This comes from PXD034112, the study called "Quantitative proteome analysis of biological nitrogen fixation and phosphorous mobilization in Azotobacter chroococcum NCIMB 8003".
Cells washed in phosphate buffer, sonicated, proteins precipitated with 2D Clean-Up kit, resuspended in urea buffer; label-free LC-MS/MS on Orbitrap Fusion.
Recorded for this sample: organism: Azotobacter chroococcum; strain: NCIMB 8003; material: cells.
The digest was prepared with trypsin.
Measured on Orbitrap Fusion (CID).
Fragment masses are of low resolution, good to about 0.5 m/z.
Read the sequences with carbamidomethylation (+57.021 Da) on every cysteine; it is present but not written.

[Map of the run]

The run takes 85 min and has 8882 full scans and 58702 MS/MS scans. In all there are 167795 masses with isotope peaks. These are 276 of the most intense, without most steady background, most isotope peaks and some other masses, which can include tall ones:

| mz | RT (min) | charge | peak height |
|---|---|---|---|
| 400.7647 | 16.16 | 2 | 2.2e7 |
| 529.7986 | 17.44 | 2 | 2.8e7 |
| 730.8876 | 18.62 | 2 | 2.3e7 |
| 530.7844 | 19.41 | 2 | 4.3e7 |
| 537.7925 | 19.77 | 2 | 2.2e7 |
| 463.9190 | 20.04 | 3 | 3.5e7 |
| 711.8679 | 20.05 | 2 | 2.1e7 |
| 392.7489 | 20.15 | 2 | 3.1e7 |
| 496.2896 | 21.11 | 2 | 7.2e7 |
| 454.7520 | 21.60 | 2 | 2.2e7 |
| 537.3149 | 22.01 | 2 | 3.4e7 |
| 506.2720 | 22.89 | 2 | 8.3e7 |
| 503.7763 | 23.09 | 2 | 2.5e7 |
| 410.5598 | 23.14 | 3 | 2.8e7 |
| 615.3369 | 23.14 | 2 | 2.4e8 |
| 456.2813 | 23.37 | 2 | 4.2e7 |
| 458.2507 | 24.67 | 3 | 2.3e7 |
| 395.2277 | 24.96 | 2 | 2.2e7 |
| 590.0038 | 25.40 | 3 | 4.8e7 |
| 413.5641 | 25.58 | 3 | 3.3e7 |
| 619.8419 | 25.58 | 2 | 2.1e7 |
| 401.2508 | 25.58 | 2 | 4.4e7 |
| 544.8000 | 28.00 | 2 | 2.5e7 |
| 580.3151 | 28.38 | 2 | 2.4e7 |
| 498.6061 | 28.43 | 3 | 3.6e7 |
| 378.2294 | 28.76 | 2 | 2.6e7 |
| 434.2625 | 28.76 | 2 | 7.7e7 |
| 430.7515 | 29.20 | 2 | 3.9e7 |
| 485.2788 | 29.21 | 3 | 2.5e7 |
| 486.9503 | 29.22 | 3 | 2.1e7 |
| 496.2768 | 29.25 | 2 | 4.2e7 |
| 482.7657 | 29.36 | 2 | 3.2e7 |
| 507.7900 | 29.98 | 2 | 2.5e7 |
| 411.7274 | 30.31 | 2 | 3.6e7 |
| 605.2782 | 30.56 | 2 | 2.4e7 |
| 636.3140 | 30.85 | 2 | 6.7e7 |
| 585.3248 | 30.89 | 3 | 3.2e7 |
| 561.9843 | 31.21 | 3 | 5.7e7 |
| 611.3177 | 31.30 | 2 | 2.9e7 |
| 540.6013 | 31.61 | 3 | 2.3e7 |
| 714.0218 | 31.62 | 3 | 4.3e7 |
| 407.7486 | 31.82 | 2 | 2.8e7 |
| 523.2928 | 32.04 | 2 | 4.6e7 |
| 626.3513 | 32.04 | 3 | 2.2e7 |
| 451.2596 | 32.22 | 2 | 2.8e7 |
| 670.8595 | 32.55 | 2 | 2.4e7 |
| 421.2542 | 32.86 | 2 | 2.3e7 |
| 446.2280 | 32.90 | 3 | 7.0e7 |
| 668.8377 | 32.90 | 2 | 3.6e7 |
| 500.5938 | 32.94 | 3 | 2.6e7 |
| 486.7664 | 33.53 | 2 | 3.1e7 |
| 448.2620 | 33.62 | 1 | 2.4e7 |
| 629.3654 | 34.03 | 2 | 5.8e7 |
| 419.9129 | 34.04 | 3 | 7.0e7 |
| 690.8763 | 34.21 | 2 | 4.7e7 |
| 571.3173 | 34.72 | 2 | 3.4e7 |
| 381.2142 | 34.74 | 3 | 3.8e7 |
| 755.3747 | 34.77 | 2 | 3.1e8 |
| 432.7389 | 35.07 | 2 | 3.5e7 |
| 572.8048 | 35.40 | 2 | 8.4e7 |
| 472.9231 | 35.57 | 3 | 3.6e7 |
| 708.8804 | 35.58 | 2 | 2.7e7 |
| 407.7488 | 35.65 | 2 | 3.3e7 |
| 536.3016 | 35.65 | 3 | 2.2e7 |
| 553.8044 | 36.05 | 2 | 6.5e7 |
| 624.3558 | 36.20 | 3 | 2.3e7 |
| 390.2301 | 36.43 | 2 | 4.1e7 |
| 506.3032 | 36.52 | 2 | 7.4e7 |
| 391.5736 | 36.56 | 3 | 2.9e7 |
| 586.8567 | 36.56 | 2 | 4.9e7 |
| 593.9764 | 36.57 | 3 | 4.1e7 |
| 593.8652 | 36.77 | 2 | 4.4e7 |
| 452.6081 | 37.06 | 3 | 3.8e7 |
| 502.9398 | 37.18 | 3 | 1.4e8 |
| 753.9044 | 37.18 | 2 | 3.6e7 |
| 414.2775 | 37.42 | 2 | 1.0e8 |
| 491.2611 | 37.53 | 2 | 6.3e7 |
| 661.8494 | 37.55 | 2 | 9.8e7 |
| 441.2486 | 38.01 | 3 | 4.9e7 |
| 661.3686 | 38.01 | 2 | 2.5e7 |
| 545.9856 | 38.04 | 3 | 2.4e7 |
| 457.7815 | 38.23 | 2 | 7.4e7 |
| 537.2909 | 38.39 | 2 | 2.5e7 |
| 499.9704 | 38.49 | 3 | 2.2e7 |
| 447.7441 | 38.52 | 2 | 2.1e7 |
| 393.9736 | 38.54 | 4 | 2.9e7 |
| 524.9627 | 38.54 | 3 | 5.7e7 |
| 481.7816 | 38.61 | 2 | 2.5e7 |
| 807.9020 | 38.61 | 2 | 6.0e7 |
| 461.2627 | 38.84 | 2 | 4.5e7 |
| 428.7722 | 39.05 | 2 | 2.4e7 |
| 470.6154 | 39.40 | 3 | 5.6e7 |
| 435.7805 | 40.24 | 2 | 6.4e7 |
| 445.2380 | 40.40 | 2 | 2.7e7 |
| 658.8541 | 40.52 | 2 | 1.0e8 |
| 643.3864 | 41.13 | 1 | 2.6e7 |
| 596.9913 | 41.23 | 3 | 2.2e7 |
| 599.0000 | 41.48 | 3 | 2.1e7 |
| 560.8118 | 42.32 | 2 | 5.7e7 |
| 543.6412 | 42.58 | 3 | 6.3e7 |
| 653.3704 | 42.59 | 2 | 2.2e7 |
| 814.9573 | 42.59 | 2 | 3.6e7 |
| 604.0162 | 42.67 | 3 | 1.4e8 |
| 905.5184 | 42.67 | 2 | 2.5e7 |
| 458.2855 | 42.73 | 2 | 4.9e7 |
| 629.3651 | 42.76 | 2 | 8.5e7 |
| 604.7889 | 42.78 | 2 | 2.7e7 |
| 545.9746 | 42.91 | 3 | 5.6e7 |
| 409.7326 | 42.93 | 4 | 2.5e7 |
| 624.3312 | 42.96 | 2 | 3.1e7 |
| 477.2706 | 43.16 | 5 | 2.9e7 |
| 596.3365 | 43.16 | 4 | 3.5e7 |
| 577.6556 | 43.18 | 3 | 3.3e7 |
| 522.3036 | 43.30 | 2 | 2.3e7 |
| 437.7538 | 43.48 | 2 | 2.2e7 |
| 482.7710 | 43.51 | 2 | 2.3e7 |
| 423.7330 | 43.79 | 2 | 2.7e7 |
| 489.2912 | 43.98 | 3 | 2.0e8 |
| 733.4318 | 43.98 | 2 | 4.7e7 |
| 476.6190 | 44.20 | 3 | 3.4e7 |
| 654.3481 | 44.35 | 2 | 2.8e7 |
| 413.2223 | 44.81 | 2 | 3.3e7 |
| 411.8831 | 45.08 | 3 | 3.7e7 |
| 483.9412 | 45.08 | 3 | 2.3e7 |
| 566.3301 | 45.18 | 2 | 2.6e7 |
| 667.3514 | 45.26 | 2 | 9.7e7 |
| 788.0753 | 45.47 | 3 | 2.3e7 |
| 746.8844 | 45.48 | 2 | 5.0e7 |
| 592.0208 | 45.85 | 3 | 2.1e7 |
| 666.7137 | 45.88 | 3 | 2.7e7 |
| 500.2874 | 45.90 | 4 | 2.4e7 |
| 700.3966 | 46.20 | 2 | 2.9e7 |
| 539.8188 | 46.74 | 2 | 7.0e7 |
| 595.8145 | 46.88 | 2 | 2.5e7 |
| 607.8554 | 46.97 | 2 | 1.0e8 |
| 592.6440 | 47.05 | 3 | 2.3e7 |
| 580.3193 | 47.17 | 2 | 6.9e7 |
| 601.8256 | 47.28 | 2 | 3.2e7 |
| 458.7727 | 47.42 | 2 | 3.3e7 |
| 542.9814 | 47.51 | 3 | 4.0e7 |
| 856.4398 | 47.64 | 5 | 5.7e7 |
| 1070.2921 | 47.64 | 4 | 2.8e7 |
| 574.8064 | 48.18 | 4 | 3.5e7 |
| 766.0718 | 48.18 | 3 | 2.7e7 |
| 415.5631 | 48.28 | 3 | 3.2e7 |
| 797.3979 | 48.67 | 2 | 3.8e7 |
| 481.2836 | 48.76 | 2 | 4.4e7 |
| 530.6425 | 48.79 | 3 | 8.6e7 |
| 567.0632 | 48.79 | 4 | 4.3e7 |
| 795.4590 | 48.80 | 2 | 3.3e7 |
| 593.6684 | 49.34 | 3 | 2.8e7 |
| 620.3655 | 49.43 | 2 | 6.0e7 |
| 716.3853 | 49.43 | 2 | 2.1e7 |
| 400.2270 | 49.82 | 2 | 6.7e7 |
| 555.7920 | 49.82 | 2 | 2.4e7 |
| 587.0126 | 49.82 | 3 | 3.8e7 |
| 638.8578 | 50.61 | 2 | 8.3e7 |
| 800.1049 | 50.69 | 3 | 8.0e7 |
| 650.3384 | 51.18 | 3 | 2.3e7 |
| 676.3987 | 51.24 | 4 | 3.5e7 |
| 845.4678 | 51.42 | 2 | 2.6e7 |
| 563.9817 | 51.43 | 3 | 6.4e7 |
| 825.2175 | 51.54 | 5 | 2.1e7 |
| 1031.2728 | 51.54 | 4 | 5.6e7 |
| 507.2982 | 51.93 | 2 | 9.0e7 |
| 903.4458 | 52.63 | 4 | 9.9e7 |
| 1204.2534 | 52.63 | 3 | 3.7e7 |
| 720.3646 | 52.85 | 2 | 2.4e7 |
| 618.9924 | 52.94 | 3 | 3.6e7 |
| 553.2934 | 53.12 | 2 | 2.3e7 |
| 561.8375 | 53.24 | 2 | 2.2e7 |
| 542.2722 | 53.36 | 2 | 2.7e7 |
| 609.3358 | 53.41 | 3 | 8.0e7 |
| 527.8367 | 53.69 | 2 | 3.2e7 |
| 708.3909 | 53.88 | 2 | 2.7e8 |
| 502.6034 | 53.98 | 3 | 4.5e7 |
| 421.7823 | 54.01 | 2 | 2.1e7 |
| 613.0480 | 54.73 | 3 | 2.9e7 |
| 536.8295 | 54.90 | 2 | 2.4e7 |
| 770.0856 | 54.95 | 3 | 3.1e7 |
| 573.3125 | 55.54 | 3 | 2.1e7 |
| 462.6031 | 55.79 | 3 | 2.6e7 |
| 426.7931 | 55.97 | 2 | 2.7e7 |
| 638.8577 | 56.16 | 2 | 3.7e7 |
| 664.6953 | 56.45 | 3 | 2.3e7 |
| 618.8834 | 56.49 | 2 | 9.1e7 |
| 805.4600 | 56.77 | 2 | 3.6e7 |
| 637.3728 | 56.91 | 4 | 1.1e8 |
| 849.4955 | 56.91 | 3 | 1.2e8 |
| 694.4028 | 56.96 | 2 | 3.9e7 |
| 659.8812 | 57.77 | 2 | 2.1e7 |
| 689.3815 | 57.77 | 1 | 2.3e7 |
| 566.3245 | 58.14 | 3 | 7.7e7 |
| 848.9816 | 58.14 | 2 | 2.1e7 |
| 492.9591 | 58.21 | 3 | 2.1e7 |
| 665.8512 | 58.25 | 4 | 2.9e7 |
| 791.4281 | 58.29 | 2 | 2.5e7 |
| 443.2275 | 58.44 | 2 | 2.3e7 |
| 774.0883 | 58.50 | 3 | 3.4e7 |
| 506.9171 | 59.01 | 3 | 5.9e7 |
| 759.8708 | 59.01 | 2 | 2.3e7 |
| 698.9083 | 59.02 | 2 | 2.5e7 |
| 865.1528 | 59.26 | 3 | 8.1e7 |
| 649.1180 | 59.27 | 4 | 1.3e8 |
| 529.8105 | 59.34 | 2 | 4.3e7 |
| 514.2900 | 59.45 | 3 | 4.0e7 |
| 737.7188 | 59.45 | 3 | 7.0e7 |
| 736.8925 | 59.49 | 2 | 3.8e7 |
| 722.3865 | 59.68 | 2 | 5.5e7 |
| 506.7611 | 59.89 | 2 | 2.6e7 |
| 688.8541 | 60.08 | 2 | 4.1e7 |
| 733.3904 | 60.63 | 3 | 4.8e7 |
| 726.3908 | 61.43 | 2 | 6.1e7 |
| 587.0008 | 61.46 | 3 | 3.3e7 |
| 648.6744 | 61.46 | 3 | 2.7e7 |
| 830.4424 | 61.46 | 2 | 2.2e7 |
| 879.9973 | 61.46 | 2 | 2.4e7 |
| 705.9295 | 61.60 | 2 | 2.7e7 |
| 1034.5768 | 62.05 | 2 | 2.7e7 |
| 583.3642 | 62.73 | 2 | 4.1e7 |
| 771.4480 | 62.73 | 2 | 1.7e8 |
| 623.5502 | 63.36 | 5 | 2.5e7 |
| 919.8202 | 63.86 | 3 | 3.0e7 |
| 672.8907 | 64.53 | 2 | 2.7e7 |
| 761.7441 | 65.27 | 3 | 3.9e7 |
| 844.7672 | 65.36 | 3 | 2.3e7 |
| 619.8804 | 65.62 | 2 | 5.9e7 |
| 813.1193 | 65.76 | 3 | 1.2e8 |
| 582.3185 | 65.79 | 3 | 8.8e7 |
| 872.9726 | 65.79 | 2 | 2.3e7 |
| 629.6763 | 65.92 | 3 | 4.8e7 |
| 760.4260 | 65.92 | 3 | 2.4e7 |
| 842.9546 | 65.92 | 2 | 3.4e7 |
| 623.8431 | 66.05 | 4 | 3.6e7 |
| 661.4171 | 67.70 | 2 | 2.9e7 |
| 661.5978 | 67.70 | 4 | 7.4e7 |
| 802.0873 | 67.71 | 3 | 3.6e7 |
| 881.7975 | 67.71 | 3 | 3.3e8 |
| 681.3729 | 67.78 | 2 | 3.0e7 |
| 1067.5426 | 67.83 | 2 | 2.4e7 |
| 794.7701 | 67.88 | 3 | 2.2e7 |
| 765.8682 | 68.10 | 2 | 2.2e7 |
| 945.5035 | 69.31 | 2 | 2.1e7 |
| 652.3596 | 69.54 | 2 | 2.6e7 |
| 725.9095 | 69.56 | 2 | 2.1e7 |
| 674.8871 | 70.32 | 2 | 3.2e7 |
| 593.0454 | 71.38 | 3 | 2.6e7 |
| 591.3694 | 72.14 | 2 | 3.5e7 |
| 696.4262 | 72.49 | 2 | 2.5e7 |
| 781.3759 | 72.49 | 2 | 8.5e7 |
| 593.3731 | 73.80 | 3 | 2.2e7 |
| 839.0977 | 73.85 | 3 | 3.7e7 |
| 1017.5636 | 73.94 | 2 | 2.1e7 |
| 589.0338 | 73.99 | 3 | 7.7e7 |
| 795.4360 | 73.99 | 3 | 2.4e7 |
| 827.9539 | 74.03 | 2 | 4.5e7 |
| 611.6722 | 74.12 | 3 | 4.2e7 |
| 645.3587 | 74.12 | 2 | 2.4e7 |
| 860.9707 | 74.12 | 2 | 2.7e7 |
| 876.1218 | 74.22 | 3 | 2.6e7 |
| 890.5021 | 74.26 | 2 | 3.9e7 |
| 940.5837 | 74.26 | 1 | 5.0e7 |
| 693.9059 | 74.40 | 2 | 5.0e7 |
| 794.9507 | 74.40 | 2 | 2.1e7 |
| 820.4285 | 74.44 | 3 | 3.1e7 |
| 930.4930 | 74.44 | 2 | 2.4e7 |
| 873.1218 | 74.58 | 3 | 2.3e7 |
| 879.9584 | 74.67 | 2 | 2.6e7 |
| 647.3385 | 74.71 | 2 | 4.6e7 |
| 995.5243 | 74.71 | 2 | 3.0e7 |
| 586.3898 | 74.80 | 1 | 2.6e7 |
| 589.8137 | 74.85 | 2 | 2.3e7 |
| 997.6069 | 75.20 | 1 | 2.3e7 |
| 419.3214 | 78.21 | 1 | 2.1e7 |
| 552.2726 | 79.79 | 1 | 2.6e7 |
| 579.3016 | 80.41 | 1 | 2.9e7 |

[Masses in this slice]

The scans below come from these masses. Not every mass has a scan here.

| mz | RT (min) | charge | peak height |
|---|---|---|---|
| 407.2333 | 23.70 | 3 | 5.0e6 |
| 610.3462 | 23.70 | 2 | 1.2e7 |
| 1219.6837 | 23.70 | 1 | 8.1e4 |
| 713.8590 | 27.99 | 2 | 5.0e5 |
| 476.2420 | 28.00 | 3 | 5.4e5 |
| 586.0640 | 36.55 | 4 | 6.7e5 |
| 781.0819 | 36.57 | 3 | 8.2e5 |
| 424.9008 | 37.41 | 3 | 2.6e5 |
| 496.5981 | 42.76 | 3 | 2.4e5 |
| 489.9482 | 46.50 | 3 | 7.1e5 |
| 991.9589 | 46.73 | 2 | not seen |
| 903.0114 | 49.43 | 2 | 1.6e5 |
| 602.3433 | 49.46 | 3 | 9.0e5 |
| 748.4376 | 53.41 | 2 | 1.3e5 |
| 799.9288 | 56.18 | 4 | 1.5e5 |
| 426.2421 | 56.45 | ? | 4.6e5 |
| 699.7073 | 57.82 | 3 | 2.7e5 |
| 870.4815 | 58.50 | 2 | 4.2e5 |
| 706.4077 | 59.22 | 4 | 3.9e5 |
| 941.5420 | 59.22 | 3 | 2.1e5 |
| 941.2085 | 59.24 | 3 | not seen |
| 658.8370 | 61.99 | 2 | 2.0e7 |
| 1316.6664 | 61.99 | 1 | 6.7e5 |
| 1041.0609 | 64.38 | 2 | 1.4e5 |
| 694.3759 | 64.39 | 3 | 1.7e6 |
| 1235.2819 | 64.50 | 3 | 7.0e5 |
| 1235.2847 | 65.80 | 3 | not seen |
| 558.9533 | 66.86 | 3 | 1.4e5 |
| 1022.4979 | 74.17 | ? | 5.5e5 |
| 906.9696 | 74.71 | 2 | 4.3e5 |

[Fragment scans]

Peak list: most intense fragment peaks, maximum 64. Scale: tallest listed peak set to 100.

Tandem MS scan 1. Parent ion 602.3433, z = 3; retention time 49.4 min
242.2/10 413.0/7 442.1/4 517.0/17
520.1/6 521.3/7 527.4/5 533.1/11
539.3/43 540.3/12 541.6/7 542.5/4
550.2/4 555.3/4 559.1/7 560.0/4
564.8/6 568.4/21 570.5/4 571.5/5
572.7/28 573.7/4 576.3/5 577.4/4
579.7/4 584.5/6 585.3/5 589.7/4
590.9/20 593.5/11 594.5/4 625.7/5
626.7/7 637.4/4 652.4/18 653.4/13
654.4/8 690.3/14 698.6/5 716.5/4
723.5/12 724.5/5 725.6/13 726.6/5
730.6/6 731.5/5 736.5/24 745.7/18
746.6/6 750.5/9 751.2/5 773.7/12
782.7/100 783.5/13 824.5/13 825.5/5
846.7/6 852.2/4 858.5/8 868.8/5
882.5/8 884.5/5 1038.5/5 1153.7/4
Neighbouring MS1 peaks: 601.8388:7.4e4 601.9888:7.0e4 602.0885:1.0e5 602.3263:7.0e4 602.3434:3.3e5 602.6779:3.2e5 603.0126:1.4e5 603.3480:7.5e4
Annotation: {"539.3": "y5", "652.4": "y6", "723.5": "y7", "824.5": "y8", "413.0": "y8^2", "1038.5": "y10", "520.1": "y10^2", "576.3": "y11^2", "690.3": "y13^2", "725.6": "y14^2", "782.7": "y15^2", "846.7": "y16^2", "242.2": "b2", "555.3": "b5", "882.5": "b8", "1153.7": "b11", "521.3": "y5-H2O", "773.7": "y15-H2O^2", "637.4": "b6-NH3", "750.5": "b7-NH3", "533.1": "b10-H2O^2", "568.4": "b11-H2O^2", "527.4": "a5", "540.3": "y5 isotope", "724.5": "y7 isotope", "825.5": "y8 isotope"}
Ranking: {"LQNAQVIDVTAIPHTGK": "99%"}

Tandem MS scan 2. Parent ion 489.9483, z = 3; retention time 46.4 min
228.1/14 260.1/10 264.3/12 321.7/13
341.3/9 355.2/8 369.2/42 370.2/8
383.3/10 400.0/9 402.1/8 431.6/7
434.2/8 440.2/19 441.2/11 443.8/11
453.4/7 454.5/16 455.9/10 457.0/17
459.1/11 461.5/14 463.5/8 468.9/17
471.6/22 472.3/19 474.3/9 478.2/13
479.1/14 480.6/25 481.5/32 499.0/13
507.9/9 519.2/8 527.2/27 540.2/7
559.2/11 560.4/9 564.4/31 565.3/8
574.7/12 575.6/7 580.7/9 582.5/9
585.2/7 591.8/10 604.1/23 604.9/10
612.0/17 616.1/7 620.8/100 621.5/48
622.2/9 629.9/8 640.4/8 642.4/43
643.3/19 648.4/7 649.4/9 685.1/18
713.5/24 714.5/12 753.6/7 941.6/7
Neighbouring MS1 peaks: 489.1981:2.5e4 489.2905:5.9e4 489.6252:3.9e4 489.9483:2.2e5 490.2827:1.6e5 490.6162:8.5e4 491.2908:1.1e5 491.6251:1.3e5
Annotation: {"369.2": "y3", "440.2": "y4", "527.2": "y5", "264.3": "y5^2", "642.4": "y6", "321.7": "y6^2", "443.8": "y8^2", "507.9": "y9^2", "564.4": "y10^2", "620.8": "y11^2", "685.1": "y12^2", "228.1": "b2", "341.3": "b3", "582.5": "b5", "713.5": "b6", "941.6": "b8", "471.6": "b8^2", "370.2": "y3 isotope", "643.3": "y6 isotope", "714.5": "b6 isotope"}
Ranking: {"VKILQMLDSAGHR": "99%"}

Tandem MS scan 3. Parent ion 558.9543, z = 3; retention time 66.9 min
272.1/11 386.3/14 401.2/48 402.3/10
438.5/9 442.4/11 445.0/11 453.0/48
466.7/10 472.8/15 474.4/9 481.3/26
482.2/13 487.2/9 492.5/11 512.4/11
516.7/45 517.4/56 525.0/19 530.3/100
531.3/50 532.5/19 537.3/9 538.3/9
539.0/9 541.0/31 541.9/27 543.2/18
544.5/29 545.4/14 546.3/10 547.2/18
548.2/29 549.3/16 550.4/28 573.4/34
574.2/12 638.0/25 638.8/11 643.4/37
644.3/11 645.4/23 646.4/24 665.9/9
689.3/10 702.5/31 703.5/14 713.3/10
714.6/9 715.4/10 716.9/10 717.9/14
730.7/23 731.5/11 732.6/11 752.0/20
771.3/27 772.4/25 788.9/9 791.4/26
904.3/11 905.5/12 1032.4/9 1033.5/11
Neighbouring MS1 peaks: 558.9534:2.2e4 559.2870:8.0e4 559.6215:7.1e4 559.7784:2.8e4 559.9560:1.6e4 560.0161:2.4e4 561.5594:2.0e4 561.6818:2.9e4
Annotation: {"272.1": "y2", "401.2": "y3", "530.3": "y4", "643.4": "y5", "714.6": "y6", "771.3": "y7", "386.3": "y7^2", "791.4": "b6", "453.0": "b7^2", "481.3": "b8^2", "1032.4": "b9", "573.4": "b10^2", "638.0": "b11^2", "702.5": "b12^2", "516.7": "b9^2 or y9^2", "402.3": "y3 isotope"}
Ranking: {"RWGDEFLGALEEPR": "99%"}

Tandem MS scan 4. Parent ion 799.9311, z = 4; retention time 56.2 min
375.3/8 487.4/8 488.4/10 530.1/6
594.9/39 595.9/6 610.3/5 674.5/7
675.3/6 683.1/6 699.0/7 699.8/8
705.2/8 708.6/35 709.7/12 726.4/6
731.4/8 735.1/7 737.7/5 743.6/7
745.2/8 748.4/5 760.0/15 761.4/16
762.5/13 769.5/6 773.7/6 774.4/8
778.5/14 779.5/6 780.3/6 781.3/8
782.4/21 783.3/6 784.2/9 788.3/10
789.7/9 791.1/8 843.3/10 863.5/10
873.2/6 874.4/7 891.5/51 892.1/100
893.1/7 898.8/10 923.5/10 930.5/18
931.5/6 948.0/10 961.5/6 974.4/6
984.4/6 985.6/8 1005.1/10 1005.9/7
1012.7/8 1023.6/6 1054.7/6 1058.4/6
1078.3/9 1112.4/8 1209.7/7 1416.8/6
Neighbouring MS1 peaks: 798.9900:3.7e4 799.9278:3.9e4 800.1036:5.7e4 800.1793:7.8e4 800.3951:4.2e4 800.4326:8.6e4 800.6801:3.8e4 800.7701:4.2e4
Annotation: {"610.3": "y5", "705.2": "y13^2", "761.4": "y14^2", "843.3": "y15^2", "891.5": "y16^2", "1005.1": "y18^2", "1054.7": "y19^2", "1112.4": "y20^2", "985.6": "y27^3", "530.1": "b5", "745.2": "b7", "873.2": "b8", "974.4": "b9", "708.6": "b13^2", "594.9": "y16^3 or b11^2", "948.0": "y17^2 or y26^3"}
Ranking: {"IELSSSQQTDVNLPYITADQTGPKHLNVK": "99%"}

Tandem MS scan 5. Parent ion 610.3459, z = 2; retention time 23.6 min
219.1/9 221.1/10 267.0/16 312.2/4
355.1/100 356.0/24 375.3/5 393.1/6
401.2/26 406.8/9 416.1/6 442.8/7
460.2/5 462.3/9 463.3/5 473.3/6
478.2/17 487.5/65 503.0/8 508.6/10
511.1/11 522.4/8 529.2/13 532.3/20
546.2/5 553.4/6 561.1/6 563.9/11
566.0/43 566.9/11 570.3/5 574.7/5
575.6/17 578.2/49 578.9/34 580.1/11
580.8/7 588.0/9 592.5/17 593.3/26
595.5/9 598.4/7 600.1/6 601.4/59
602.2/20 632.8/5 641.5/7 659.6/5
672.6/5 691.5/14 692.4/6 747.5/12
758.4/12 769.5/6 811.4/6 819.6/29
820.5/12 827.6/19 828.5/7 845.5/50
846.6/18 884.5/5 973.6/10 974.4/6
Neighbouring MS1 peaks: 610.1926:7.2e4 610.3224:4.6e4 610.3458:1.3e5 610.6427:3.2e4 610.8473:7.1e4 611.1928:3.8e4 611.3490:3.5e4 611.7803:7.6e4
Annotation: {"401.2": "y4", "529.2": "y5", "758.4": "y7", "845.5": "y8", "973.6": "y9", "487.5": "y9^2", "375.3": "b3", "462.3": "b4", "691.5": "b6", "819.6": "b7", "508.6": "b9^2", "566.0": "b10^2", "219.1": "a2", "601.4": "parent-H2O^2", "692.4": "b6 isotope", "820.5": "b7 isotope", "846.6": "y8 isotope", "974.4": "y9 isotope"}
Ranking: {"VFKSTQKPVDA": "99%"}

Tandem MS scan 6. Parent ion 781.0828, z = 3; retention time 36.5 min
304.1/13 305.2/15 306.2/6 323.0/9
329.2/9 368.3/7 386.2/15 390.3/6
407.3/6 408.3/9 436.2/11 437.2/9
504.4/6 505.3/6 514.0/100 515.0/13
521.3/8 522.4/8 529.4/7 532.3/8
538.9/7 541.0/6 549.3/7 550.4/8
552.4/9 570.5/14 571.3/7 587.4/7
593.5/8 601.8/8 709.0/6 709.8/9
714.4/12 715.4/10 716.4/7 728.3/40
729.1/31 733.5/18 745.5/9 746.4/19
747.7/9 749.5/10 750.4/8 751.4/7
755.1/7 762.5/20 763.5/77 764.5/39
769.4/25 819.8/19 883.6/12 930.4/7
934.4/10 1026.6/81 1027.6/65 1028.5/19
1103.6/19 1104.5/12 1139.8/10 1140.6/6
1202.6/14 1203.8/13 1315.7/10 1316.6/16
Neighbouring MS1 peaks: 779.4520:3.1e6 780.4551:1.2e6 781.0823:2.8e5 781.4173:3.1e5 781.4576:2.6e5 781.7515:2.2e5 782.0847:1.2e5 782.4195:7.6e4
Annotation: {"386.2": "y3", "714.4": "y6", "1026.6": "y10", "514.0": "y10^2", "570.5": "y11^2", "733.5": "y15^2", "819.8": "y17^2", "883.6": "y18^2", "934.4": "y19^2", "1103.6": "b11", "552.4": "b11^2", "1202.6": "b12", "601.8": "b12^2", "1315.7": "b13", "368.3": "y3-H2O", "1027.6": "y10 isotope", "1104.5": "b11 isotope", "1203.8": "b12 isotope"}
Ranking: {"SEEETKTAGGIVLPGSAAEKPNR": "99%"}

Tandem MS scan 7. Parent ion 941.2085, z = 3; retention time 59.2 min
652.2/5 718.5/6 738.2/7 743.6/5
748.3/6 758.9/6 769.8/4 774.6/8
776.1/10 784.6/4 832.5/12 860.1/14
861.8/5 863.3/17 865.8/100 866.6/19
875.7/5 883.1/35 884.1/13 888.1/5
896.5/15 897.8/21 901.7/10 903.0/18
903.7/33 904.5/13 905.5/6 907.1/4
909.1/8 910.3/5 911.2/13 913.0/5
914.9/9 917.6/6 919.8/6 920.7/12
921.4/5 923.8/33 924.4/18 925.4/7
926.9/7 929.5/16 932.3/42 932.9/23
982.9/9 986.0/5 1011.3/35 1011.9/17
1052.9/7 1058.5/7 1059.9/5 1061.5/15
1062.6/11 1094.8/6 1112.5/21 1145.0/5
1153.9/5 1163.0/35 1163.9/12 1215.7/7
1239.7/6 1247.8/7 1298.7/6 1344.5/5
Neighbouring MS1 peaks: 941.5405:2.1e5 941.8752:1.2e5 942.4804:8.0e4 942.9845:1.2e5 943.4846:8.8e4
Annotation: {"932.3": "y18^2", "1011.3": "y20^2", "1061.5": "y21^2", "1112.5": "y22^2", "1163.0": "y23^2", "1247.8": "y25^2", "865.8": "y26^3", "903.7": "y27^3", "920.7": "b19^2", "883.1": "b27^3 or y17^2", "982.9": "y19^2 or y9"}
Ranking: {"ILTGITTTGTPHLGNYAGAIRPAIVASR": "90%"}

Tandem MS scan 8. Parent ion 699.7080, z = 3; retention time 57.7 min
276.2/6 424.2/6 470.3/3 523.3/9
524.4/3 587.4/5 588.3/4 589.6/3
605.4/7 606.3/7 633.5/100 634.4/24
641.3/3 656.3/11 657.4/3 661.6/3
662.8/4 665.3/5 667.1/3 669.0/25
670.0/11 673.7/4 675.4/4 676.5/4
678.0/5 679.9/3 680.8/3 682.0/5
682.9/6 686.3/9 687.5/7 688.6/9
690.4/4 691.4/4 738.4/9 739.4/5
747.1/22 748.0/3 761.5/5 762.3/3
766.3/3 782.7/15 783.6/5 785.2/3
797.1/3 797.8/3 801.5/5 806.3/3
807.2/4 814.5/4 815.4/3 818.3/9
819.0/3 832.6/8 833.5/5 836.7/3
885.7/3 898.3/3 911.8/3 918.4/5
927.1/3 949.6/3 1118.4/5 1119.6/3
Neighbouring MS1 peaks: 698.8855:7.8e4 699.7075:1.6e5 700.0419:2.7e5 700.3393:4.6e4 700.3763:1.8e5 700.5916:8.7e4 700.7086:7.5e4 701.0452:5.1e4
Annotation: {"276.2": "y2", "641.3": "y5", "738.4": "y6", "633.5": "y11^2", "669.0": "y12^2", "747.1": "y14^2", "782.7": "y15^2", "818.3": "y16^2", "605.4": "b6", "761.5": "b8", "832.6": "b9", "688.6": "y13-H2O^2", "686.3": "b7-H2O", "739.4": "y6 isotope", "833.5": "b9 isotope"}
Ranking: {"VYSLAAVGAPPM[Oxidation]SVPHLDTR": "99%"}

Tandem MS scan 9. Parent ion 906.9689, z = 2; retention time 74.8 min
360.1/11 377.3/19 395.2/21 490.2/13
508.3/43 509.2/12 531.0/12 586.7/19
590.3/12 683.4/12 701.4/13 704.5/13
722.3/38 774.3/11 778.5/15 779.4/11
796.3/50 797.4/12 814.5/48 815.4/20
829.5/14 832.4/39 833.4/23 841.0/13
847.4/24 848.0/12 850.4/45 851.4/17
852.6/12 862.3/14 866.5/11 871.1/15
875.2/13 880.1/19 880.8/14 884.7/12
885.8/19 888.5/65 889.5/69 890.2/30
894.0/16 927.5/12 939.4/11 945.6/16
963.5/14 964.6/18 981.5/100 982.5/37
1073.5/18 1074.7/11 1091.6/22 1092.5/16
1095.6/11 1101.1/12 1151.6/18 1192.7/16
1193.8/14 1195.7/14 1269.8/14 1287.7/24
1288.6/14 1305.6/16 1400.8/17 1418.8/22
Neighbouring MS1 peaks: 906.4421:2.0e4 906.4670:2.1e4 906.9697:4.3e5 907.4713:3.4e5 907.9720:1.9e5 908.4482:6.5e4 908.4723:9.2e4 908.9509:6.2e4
Annotation: {"395.2": "y3", "508.3": "y4", "722.3": "y6", "850.4": "y7", "981.5": "y8", "1195.7": "y10", "832.4": "b8", "963.5": "b9", "1091.6": "b10", "1192.7": "b11", "1305.6": "b12", "1418.8": "b13", "701.4": "b7-H2O", "814.5": "b8-H2O", "945.6": "b9-H2O", "1073.5": "b10-H2O", "1287.7": "b12-H2O", "1400.8": "b13-H2O", "590.3": "a6", "509.2": "y4 isotope", "815.4": "b8-H2O isotope", "851.4": "y7 isotope", "982.5": "y8 isotope", "1074.7": "b10-H2O isotope", "1092.5": "b10 isotope", "1193.8": "b11 isotope", "1288.6": "b12-H2O isotope"}
Ranking: {"TISTQSTIMQTIIQM[Oxidation]T": "99%"}

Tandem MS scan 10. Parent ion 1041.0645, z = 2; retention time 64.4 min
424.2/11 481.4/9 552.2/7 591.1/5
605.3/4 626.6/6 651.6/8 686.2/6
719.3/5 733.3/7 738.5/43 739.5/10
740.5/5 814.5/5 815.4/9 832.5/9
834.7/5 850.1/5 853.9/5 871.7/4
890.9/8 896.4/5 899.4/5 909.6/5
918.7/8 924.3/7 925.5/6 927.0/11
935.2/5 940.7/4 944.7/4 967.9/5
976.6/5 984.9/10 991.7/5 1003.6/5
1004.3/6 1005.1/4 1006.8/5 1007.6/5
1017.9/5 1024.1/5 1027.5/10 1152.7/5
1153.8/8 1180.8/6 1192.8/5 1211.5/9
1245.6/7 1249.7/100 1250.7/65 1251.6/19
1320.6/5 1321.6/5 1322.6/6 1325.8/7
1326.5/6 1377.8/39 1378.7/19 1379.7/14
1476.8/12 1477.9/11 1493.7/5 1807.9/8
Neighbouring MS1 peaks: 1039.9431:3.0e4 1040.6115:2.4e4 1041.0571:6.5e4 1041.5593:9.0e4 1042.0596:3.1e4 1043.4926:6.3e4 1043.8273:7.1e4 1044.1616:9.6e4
Against scan 8, this peptide measures about 15.99 Da lighter. Recurring here: that scan's b6, b9 and y6.
Annotation: {"738.5": "y6", "1152.7": "y10", "1249.7": "y11", "1377.8": "y13", "1476.8": "y14", "991.7": "y19^2", "605.3": "b6", "832.5": "b9", "814.5": "b9-H2O", "1325.8": "b14-H2O", "739.5": "y6 isotope", "1250.7": "y11 isotope", "1378.7": "y13 isotope", "1477.9": "y14 isotope"}
Ranking: {"VYSLAAVGAPPMSVPHLDTR": "90%"}

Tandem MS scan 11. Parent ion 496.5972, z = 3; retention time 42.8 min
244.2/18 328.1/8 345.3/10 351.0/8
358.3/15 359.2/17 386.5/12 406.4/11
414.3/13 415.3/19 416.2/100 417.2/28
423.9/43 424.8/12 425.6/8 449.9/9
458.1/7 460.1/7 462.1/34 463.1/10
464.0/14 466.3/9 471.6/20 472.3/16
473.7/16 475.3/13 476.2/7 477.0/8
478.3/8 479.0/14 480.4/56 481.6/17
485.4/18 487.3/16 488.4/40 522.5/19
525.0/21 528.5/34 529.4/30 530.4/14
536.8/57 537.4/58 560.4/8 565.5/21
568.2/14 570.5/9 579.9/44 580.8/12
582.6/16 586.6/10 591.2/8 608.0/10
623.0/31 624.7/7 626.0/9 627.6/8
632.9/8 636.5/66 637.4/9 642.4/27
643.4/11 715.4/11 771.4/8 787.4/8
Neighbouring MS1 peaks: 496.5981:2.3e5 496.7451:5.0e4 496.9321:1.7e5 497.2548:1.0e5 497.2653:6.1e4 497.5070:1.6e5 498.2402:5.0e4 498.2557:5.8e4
Annotation: {"244.2": "y2", "359.2": "y3", "416.2": "y4", "529.4": "y5", "642.4": "y6", "771.4": "y7", "386.5": "y7^2", "460.1": "y8^2", "328.1": "b3", "423.9": "b7^2", "480.4": "b8^2", "536.8": "b9^2", "565.5": "b10^2", "623.0": "b11^2", "414.3": "a4", "417.2": "y4 isotope", "530.4": "y5 isotope", "643.4": "y6 isotope"}
Ranking: {"NRGNQFELLGDPK": "99%"}

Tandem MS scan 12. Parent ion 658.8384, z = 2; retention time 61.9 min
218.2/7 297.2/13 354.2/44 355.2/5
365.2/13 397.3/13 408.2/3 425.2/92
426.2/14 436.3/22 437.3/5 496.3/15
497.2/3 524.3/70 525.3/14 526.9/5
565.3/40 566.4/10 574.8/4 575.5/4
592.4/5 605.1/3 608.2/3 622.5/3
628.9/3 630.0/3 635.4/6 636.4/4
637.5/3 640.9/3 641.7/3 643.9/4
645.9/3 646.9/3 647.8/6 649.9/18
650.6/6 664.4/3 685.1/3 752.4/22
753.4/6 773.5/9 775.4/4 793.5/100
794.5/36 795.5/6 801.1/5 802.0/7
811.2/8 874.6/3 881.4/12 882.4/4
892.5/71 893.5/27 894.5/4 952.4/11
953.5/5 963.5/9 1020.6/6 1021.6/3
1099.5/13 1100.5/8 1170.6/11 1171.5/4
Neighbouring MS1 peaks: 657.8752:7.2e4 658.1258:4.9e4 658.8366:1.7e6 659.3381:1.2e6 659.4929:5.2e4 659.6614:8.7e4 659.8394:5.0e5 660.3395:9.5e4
Annotation: {"565.3": "y5", "664.4": "y6", "793.5": "y7", "892.5": "y8", "1020.6": "y9", "297.2": "b3", "425.2": "b4", "524.3": "b5", "752.4": "b7", "1170.6": "b11", "775.4": "y7-H2O", "408.2": "b4-NH3", "635.4": "b6-H2O", "881.4": "b8-H2O", "496.3": "a5", "397.3": "a4 or y7^2", "649.9": "parent-H2O^2", "426.2": "b4 isotope", "525.3": "b5 isotope", "566.4": "y5 isotope", "753.4": "b7 isotope", "794.5": "y7 isotope", "893.5": "y8 isotope", "1021.6": "y9 isotope", "1171.5": "b11 isotope"}
Ranking: {"AQPQVEVM[Oxidation]GN[Deamidated]VK": "90%"}

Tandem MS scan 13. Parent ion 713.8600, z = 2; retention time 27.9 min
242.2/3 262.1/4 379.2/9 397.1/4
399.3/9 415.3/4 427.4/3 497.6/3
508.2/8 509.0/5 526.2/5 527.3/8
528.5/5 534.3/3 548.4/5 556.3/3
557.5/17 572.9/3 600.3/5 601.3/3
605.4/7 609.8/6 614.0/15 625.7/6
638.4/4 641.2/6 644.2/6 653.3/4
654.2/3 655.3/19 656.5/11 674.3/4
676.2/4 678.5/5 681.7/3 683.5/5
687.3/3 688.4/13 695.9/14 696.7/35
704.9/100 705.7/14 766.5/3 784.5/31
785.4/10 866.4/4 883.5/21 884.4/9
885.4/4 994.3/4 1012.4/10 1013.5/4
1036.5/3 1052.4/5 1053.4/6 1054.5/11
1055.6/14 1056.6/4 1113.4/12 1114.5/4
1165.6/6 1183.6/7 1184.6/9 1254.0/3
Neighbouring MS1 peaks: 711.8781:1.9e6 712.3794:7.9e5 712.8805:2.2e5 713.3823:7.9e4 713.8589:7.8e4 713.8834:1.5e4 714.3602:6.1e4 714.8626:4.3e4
Annotation: {"262.1": "y2", "399.3": "y3", "527.3": "y4", "655.3": "y5", "784.5": "y6", "883.5": "y7", "1012.4": "y8", "1113.4": "y9", "557.5": "y9^2", "614.0": "y10^2", "415.3": "b4", "1165.6": "b10", "638.4": "y5-NH3", "766.5": "y6-H2O", "866.4": "y7-NH3", "397.1": "b4-H2O", "526.2": "b5-H2O", "704.9": "parent-H2O^2", "785.4": "y6 isotope", "884.4": "y7 isotope", "1013.5": "y8 isotope", "1114.5": "y9 isotope"}
Ranking: {"EALTEVEQQHSR": "99%"}

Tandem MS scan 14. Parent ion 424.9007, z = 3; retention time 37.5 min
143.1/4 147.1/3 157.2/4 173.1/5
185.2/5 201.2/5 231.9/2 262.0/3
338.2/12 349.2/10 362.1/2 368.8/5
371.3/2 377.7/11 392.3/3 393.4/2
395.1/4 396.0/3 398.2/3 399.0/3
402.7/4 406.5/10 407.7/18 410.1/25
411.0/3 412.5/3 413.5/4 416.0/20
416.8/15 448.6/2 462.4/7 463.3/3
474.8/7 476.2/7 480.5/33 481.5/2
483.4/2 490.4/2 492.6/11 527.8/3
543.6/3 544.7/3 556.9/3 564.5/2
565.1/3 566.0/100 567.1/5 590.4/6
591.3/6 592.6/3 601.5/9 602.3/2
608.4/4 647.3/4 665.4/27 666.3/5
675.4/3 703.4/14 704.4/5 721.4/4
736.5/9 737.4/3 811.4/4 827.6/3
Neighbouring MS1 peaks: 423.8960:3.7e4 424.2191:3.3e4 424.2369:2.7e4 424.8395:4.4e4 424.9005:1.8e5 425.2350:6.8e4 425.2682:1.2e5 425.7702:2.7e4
Annotation: {"349.2": "y3", "462.4": "y4", "591.3": "y5", "492.6": "y9^2", "566.0": "y10^2", "377.7": "y10^3", "601.5": "y11^2", "143.1": "b2", "811.4": "b8", "406.5": "b8^2"}
Ranking: {"AAFIHAAEISSR": "99%"}

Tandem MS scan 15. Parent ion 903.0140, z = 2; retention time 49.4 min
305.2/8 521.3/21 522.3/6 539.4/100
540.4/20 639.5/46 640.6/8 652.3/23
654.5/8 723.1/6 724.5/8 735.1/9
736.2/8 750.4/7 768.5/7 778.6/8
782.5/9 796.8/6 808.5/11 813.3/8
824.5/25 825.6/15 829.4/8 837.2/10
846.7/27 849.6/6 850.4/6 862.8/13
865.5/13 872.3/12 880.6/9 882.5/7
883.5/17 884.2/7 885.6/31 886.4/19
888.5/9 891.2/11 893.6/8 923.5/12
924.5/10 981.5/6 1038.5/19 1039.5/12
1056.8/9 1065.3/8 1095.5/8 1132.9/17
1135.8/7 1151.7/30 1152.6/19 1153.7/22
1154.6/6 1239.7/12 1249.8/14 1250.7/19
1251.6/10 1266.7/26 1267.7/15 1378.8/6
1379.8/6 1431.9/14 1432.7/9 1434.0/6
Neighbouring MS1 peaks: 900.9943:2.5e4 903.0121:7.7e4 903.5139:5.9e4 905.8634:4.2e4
Same neutral mass as scan 1, in a different charge state and at about the same time. Shared peaks include that scan's b8, b11, y5, y6, y8, y10, y15^2 and y16^2.
Annotation: {"305.2": "y3", "539.4": "y5", "652.3": "y6", "824.5": "y8", "923.5": "y9", "1038.5": "y10", "1151.7": "y11", "1250.7": "y12", "1378.8": "y13", "782.5": "y15^2", "846.7": "y16^2", "654.5": "b6", "882.5": "b8", "981.5": "b9", "1153.7": "b11", "1266.7": "b12", "521.3": "y5-H2O", "1431.9": "y14-H2O", "750.4": "b7-NH3", "865.5": "b8-NH3", "1135.8": "b11-H2O", "540.4": "y5 isotope", "825.6": "y8 isotope", "1039.5": "y10 isotope", "1152.6": "y11 isotope", "1154.6": "b11 isotope", "1251.6": "y12 isotope", "1267.7": "b12 isotope", "1379.8": "y13 isotope", "1432.7": "y14-H2O isotope"}
Ranking: {"LQNAQVIDVTAIPHTGK": "99%"}

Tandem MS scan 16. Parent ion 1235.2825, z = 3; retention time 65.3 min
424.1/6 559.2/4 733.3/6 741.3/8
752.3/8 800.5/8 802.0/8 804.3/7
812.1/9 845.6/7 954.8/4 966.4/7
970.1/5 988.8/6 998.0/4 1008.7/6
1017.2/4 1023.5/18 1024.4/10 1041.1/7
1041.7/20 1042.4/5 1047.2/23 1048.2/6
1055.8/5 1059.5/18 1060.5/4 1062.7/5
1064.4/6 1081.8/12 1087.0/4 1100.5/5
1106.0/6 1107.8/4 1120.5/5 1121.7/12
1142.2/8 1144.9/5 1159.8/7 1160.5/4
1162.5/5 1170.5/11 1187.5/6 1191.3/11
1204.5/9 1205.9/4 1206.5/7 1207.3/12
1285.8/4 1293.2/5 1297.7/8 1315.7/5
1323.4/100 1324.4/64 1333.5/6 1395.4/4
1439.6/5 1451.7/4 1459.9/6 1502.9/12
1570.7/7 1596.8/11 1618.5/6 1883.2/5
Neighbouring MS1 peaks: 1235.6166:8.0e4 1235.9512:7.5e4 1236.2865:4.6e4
Annotation: {"800.5": "y16^2", "1047.2": "y21^2", "1323.4": "y27^2", "559.2": "b5", "1059.5": "b11", "1187.5": "b25^2", "1041.7": "b11-H2O", "1042.4": "b11-NH3", "1060.5": "b11 isotope"}
Ranking: {"QAEETAASASLPPAASEPSLPVPATPSAQSEPEKDSGV": "60%", "another sequence or form": "40%"}

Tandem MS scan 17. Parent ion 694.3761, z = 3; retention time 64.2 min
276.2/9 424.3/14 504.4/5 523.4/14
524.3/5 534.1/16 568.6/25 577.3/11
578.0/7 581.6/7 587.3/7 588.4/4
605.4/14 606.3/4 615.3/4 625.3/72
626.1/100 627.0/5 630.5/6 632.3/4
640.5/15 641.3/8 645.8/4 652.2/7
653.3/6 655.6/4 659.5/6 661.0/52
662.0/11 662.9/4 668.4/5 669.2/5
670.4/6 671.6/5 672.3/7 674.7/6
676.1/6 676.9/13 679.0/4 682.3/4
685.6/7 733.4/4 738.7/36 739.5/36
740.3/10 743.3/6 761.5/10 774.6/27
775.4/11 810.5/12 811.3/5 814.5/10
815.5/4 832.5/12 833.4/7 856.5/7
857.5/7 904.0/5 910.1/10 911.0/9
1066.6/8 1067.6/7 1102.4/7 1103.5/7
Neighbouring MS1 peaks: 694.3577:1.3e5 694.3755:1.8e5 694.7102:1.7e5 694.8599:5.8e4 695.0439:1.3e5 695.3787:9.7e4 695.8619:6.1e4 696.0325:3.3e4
Compared with scan 8, the neutral mass is about 16.00 Da lighter. Shared peaks include that scan's b6, b8, b9 and y2. Moved by the same mass, divided by the ion's charge: scan 8's y11^2 to 625.3, y12^2 to 661.0, y14^2 to 738.7, y15^2 to 774.6.
Annotation: {"276.2": "y2", "504.4": "y4", "625.3": "y11^2", "661.0": "y12^2", "738.7": "y14^2", "774.6": "y15^2", "910.1": "y18^2", "605.4": "b6", "761.5": "b8", "832.5": "b9", "587.3": "b6-H2O", "814.5": "b9-H2O", "577.3": "y10^2 or a6", "606.3": "b6 isotope", "815.5": "b9-H2O isotope", "833.4": "b9 isotope"}
Ranking: {"VYSLAAVGAPPMSVPHLDTR": "99%"}

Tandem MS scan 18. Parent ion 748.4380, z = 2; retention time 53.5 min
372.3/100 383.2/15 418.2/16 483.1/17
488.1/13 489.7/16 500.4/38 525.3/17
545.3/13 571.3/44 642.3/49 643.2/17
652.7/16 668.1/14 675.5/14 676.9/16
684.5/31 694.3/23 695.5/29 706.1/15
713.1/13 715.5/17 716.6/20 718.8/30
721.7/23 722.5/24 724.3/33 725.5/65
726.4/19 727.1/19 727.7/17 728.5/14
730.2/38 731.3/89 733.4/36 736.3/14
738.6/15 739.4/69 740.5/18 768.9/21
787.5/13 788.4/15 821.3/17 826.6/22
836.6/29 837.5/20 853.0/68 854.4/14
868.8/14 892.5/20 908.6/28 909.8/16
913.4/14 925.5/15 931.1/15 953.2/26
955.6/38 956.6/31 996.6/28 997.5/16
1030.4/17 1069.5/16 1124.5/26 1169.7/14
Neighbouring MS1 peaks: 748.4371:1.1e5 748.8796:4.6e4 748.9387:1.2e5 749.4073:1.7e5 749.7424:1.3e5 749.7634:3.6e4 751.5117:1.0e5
Annotation: {"372.3": "y4", "500.4": "y5", "571.3": "y6", "642.3": "y7", "826.6": "y9", "955.6": "y10", "1169.7": "y12", "684.5": "y14^2", "854.4": "b8", "925.5": "b9", "996.6": "b10", "1124.5": "b11", "836.6": "b8-H2O", "908.6": "b9-NH3", "739.4": "parent-H2O^2", "643.2": "y7 isotope", "997.5": "b10 isotope"}
Ranking: {"QVVTIEAIAAQPAGK": "99%"}

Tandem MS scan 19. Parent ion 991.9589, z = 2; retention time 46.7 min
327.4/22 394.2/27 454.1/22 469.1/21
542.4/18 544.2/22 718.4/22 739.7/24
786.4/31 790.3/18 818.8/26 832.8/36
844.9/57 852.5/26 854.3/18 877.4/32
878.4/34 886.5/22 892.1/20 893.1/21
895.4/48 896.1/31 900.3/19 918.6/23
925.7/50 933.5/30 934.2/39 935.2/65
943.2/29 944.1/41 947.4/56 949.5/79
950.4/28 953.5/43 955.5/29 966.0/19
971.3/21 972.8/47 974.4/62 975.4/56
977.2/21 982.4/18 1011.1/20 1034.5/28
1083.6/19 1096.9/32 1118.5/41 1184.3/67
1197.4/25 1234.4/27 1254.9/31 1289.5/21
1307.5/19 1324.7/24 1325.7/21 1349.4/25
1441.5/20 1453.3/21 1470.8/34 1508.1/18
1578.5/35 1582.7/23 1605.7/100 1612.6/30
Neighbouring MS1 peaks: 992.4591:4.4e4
Annotation: {"1034.5": "y9", "1197.4": "y10", "1582.7": "y13", "786.4": "b7", "949.5": "b8", "1605.7": "b14", "918.6": "b16^2 or y16-H2O^2", "950.4": "b8 isotope"}
Ranking: {"ESLAQTRYPTDDEVTEE": "65%", "another sequence or form": "35%"}

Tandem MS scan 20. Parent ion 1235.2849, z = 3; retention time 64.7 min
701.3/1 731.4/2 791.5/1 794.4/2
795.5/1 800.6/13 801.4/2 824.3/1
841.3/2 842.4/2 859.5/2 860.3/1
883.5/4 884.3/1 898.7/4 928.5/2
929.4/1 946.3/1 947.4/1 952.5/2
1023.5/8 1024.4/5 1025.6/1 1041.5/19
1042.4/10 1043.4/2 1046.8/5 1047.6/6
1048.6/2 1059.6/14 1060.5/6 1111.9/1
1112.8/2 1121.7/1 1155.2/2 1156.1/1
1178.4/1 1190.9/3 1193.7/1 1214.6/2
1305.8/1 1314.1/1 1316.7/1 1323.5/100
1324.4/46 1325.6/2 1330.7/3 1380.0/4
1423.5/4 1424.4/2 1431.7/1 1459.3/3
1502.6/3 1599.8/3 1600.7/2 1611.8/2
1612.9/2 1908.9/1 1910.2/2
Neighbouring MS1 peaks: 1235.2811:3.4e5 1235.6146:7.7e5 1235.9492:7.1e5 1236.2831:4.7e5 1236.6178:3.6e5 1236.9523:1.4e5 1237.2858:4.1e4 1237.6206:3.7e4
Annotation: {"1330.7": "y13", "1599.8": "y16", "800.6": "y16^2", "1155.2": "y23^2", "1190.9": "y24^2", "1323.5": "y27^2", "1380.0": "y28^2", "1423.5": "y29^2", "859.5": "b9", "1059.6": "b11", "1611.8": "b17", "1041.5": "b11-H2O", "860.3": "b9 isotope", "1042.4": "b11-H2O isotope", "1060.5": "b11 isotope", "1600.7": "y16 isotope", "1612.9": "b17 isotope"}
Ranking: {"QAEETAASASLPPAASEPSLPVPATPSAQSEPEKDSGV": "90%"}

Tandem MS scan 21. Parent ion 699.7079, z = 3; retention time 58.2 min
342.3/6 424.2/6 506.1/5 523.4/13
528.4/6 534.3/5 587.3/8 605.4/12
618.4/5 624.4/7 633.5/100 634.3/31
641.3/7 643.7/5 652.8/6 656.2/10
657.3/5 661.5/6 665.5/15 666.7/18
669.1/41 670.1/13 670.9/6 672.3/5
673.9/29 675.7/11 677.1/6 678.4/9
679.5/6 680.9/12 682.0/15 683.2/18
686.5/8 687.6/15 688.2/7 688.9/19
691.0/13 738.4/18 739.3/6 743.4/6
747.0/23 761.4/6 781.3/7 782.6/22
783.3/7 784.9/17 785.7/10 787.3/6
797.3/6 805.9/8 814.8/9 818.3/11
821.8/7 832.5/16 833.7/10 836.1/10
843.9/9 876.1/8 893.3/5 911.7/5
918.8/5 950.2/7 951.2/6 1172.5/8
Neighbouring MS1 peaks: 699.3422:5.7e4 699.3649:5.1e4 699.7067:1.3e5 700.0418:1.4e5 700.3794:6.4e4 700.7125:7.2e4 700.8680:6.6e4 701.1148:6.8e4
Same precursor as scan 8. The peaks in common include scan 8's b9, y5, y6, y11^2, y12^2, y14^2, y15^2 and y16^2.
Annotation: {"641.3": "y5", "738.4": "y6", "633.5": "y11^2", "669.1": "y12^2", "747.0": "y14^2", "782.6": "y15^2", "818.3": "y16^2", "666.7": "y19^3", "534.3": "b5", "605.4": "b6", "761.4": "b8", "832.5": "b9", "797.3": "b16^2", "686.5": "b7-H2O", "743.4": "b8-H2O", "587.3": "b12^2 or b6-H2O", "739.3": "y6 isotope"}
Ranking: {"VYSLAAVGAPPM[Oxidation]SVPHLDTR": "90%"}

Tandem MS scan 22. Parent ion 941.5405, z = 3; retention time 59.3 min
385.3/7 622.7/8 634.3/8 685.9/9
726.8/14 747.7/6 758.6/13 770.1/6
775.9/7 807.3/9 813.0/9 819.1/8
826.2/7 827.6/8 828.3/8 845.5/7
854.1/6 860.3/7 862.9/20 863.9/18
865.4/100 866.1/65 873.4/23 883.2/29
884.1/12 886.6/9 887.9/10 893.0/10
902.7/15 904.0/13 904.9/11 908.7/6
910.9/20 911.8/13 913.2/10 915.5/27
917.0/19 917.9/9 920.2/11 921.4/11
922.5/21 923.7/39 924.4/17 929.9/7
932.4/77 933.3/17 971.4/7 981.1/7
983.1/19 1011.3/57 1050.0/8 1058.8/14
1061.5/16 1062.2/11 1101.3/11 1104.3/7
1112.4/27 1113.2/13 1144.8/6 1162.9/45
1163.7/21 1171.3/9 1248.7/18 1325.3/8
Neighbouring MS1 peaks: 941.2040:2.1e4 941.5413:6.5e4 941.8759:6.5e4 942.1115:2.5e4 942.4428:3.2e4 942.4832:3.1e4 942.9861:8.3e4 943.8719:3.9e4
Annotation: {"758.6": "y15^2", "932.4": "y18^2", "1011.3": "y20^2", "1061.5": "y21^2", "1112.4": "y22^2", "1162.9": "y23^2", "866.1": "y26^3", "385.3": "b4"}
Ranking: {"ILTGITTTGTPHLGNYAGAIRPAIVASR via the M+1 peak": "90%"}

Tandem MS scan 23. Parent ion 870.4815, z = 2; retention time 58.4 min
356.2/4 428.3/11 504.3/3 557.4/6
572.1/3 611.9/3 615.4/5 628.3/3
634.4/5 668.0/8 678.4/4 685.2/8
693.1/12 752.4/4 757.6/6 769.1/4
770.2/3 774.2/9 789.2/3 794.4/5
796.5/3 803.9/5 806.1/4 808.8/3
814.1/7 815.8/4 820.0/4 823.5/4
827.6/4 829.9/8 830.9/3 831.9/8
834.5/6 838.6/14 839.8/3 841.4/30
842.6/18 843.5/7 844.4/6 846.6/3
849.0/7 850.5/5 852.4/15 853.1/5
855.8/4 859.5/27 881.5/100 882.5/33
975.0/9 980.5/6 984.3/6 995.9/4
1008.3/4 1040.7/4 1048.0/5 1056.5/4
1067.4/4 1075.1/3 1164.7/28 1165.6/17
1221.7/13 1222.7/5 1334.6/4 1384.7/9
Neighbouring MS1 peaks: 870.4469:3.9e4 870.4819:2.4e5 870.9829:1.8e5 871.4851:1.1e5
Annotation: {"428.3": "y4", "557.4": "y5", "685.2": "y6", "881.5": "y8", "980.5": "y9", "1164.7": "y11", "1221.7": "y12", "1384.7": "y13", "693.1": "y13^2", "757.6": "y14^2", "814.1": "y15^2", "356.2": "b3", "859.5": "b8", "841.4": "b8-H2O", "842.6": "b8-H2O isotope", "882.5": "y8 isotope", "1222.7": "y12 isotope"}
Ranking: {"LLEYGPSVPVQEPVGR": "99%"}

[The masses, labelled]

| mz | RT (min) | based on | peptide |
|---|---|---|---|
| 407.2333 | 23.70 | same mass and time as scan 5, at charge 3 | VFKSTQKPVDA |
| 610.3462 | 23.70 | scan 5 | VFKSTQKPVDA |
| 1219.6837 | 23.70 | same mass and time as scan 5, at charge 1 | VFKSTQKPVDA |
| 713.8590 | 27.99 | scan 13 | EALTEVEQQHSR |
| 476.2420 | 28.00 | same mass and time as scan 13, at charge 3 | EALTEVEQQHSR |
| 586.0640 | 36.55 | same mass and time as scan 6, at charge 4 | SEEETKTAGGIVLPGSAAEKPNR |
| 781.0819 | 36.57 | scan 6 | SEEETKTAGGIVLPGSAAEKPNR |
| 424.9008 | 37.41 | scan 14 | AAFIHAAEISSR |
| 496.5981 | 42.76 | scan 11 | NRGNQFELLGDPK |
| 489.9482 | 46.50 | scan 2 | VKILQMLDSAGHR |
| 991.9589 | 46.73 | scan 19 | ESLAQTRYPTDDEVTEE (uncertain) |
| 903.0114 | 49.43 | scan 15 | LQNAQVIDVTAIPHTGK |
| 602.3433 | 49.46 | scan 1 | LQNAQVIDVTAIPHTGK |
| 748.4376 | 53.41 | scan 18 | QVVTIEAIAAQPAGK |
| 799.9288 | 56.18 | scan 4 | IELSSSQQTDVNLPYITADQTGPKHLNVK |
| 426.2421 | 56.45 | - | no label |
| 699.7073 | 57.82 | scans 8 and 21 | VYSLAAVGAPPM[Oxidation]SVPHLDTR |
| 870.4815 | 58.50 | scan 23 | LLEYGPSVPVQEPVGR |
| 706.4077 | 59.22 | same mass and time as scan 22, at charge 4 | ILTGITTTGTPHLGNYAGAIRPAIVASR via the M+1 peak |
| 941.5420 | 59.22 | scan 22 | ILTGITTTGTPHLGNYAGAIRPAIVASR via the M+1 peak |
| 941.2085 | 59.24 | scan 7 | ILTGITTTGTPHLGNYAGAIRPAIVASR |
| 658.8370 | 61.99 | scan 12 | AQPQVEVM[Oxidation]GN[Deamidated]VK |
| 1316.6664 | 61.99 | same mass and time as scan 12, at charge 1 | AQPQVEVM[Oxidation]GN[Deamidated]VK |
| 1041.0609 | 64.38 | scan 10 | VYSLAAVGAPPMSVPHLDTR |
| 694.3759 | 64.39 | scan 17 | VYSLAAVGAPPMSVPHLDTR |
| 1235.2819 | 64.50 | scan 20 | QAEETAASASLPPAASEPSLPVPATPSAQSEPEKDSGV |
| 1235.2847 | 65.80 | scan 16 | QAEETAASASLPPAASEPSLPVPATPSAQSEPEKDSGV (uncertain) |
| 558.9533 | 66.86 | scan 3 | RWGDEFLGALEEPR |
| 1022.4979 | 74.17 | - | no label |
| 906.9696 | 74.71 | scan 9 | TISTQSTIMQTIIQM[Oxidation]T |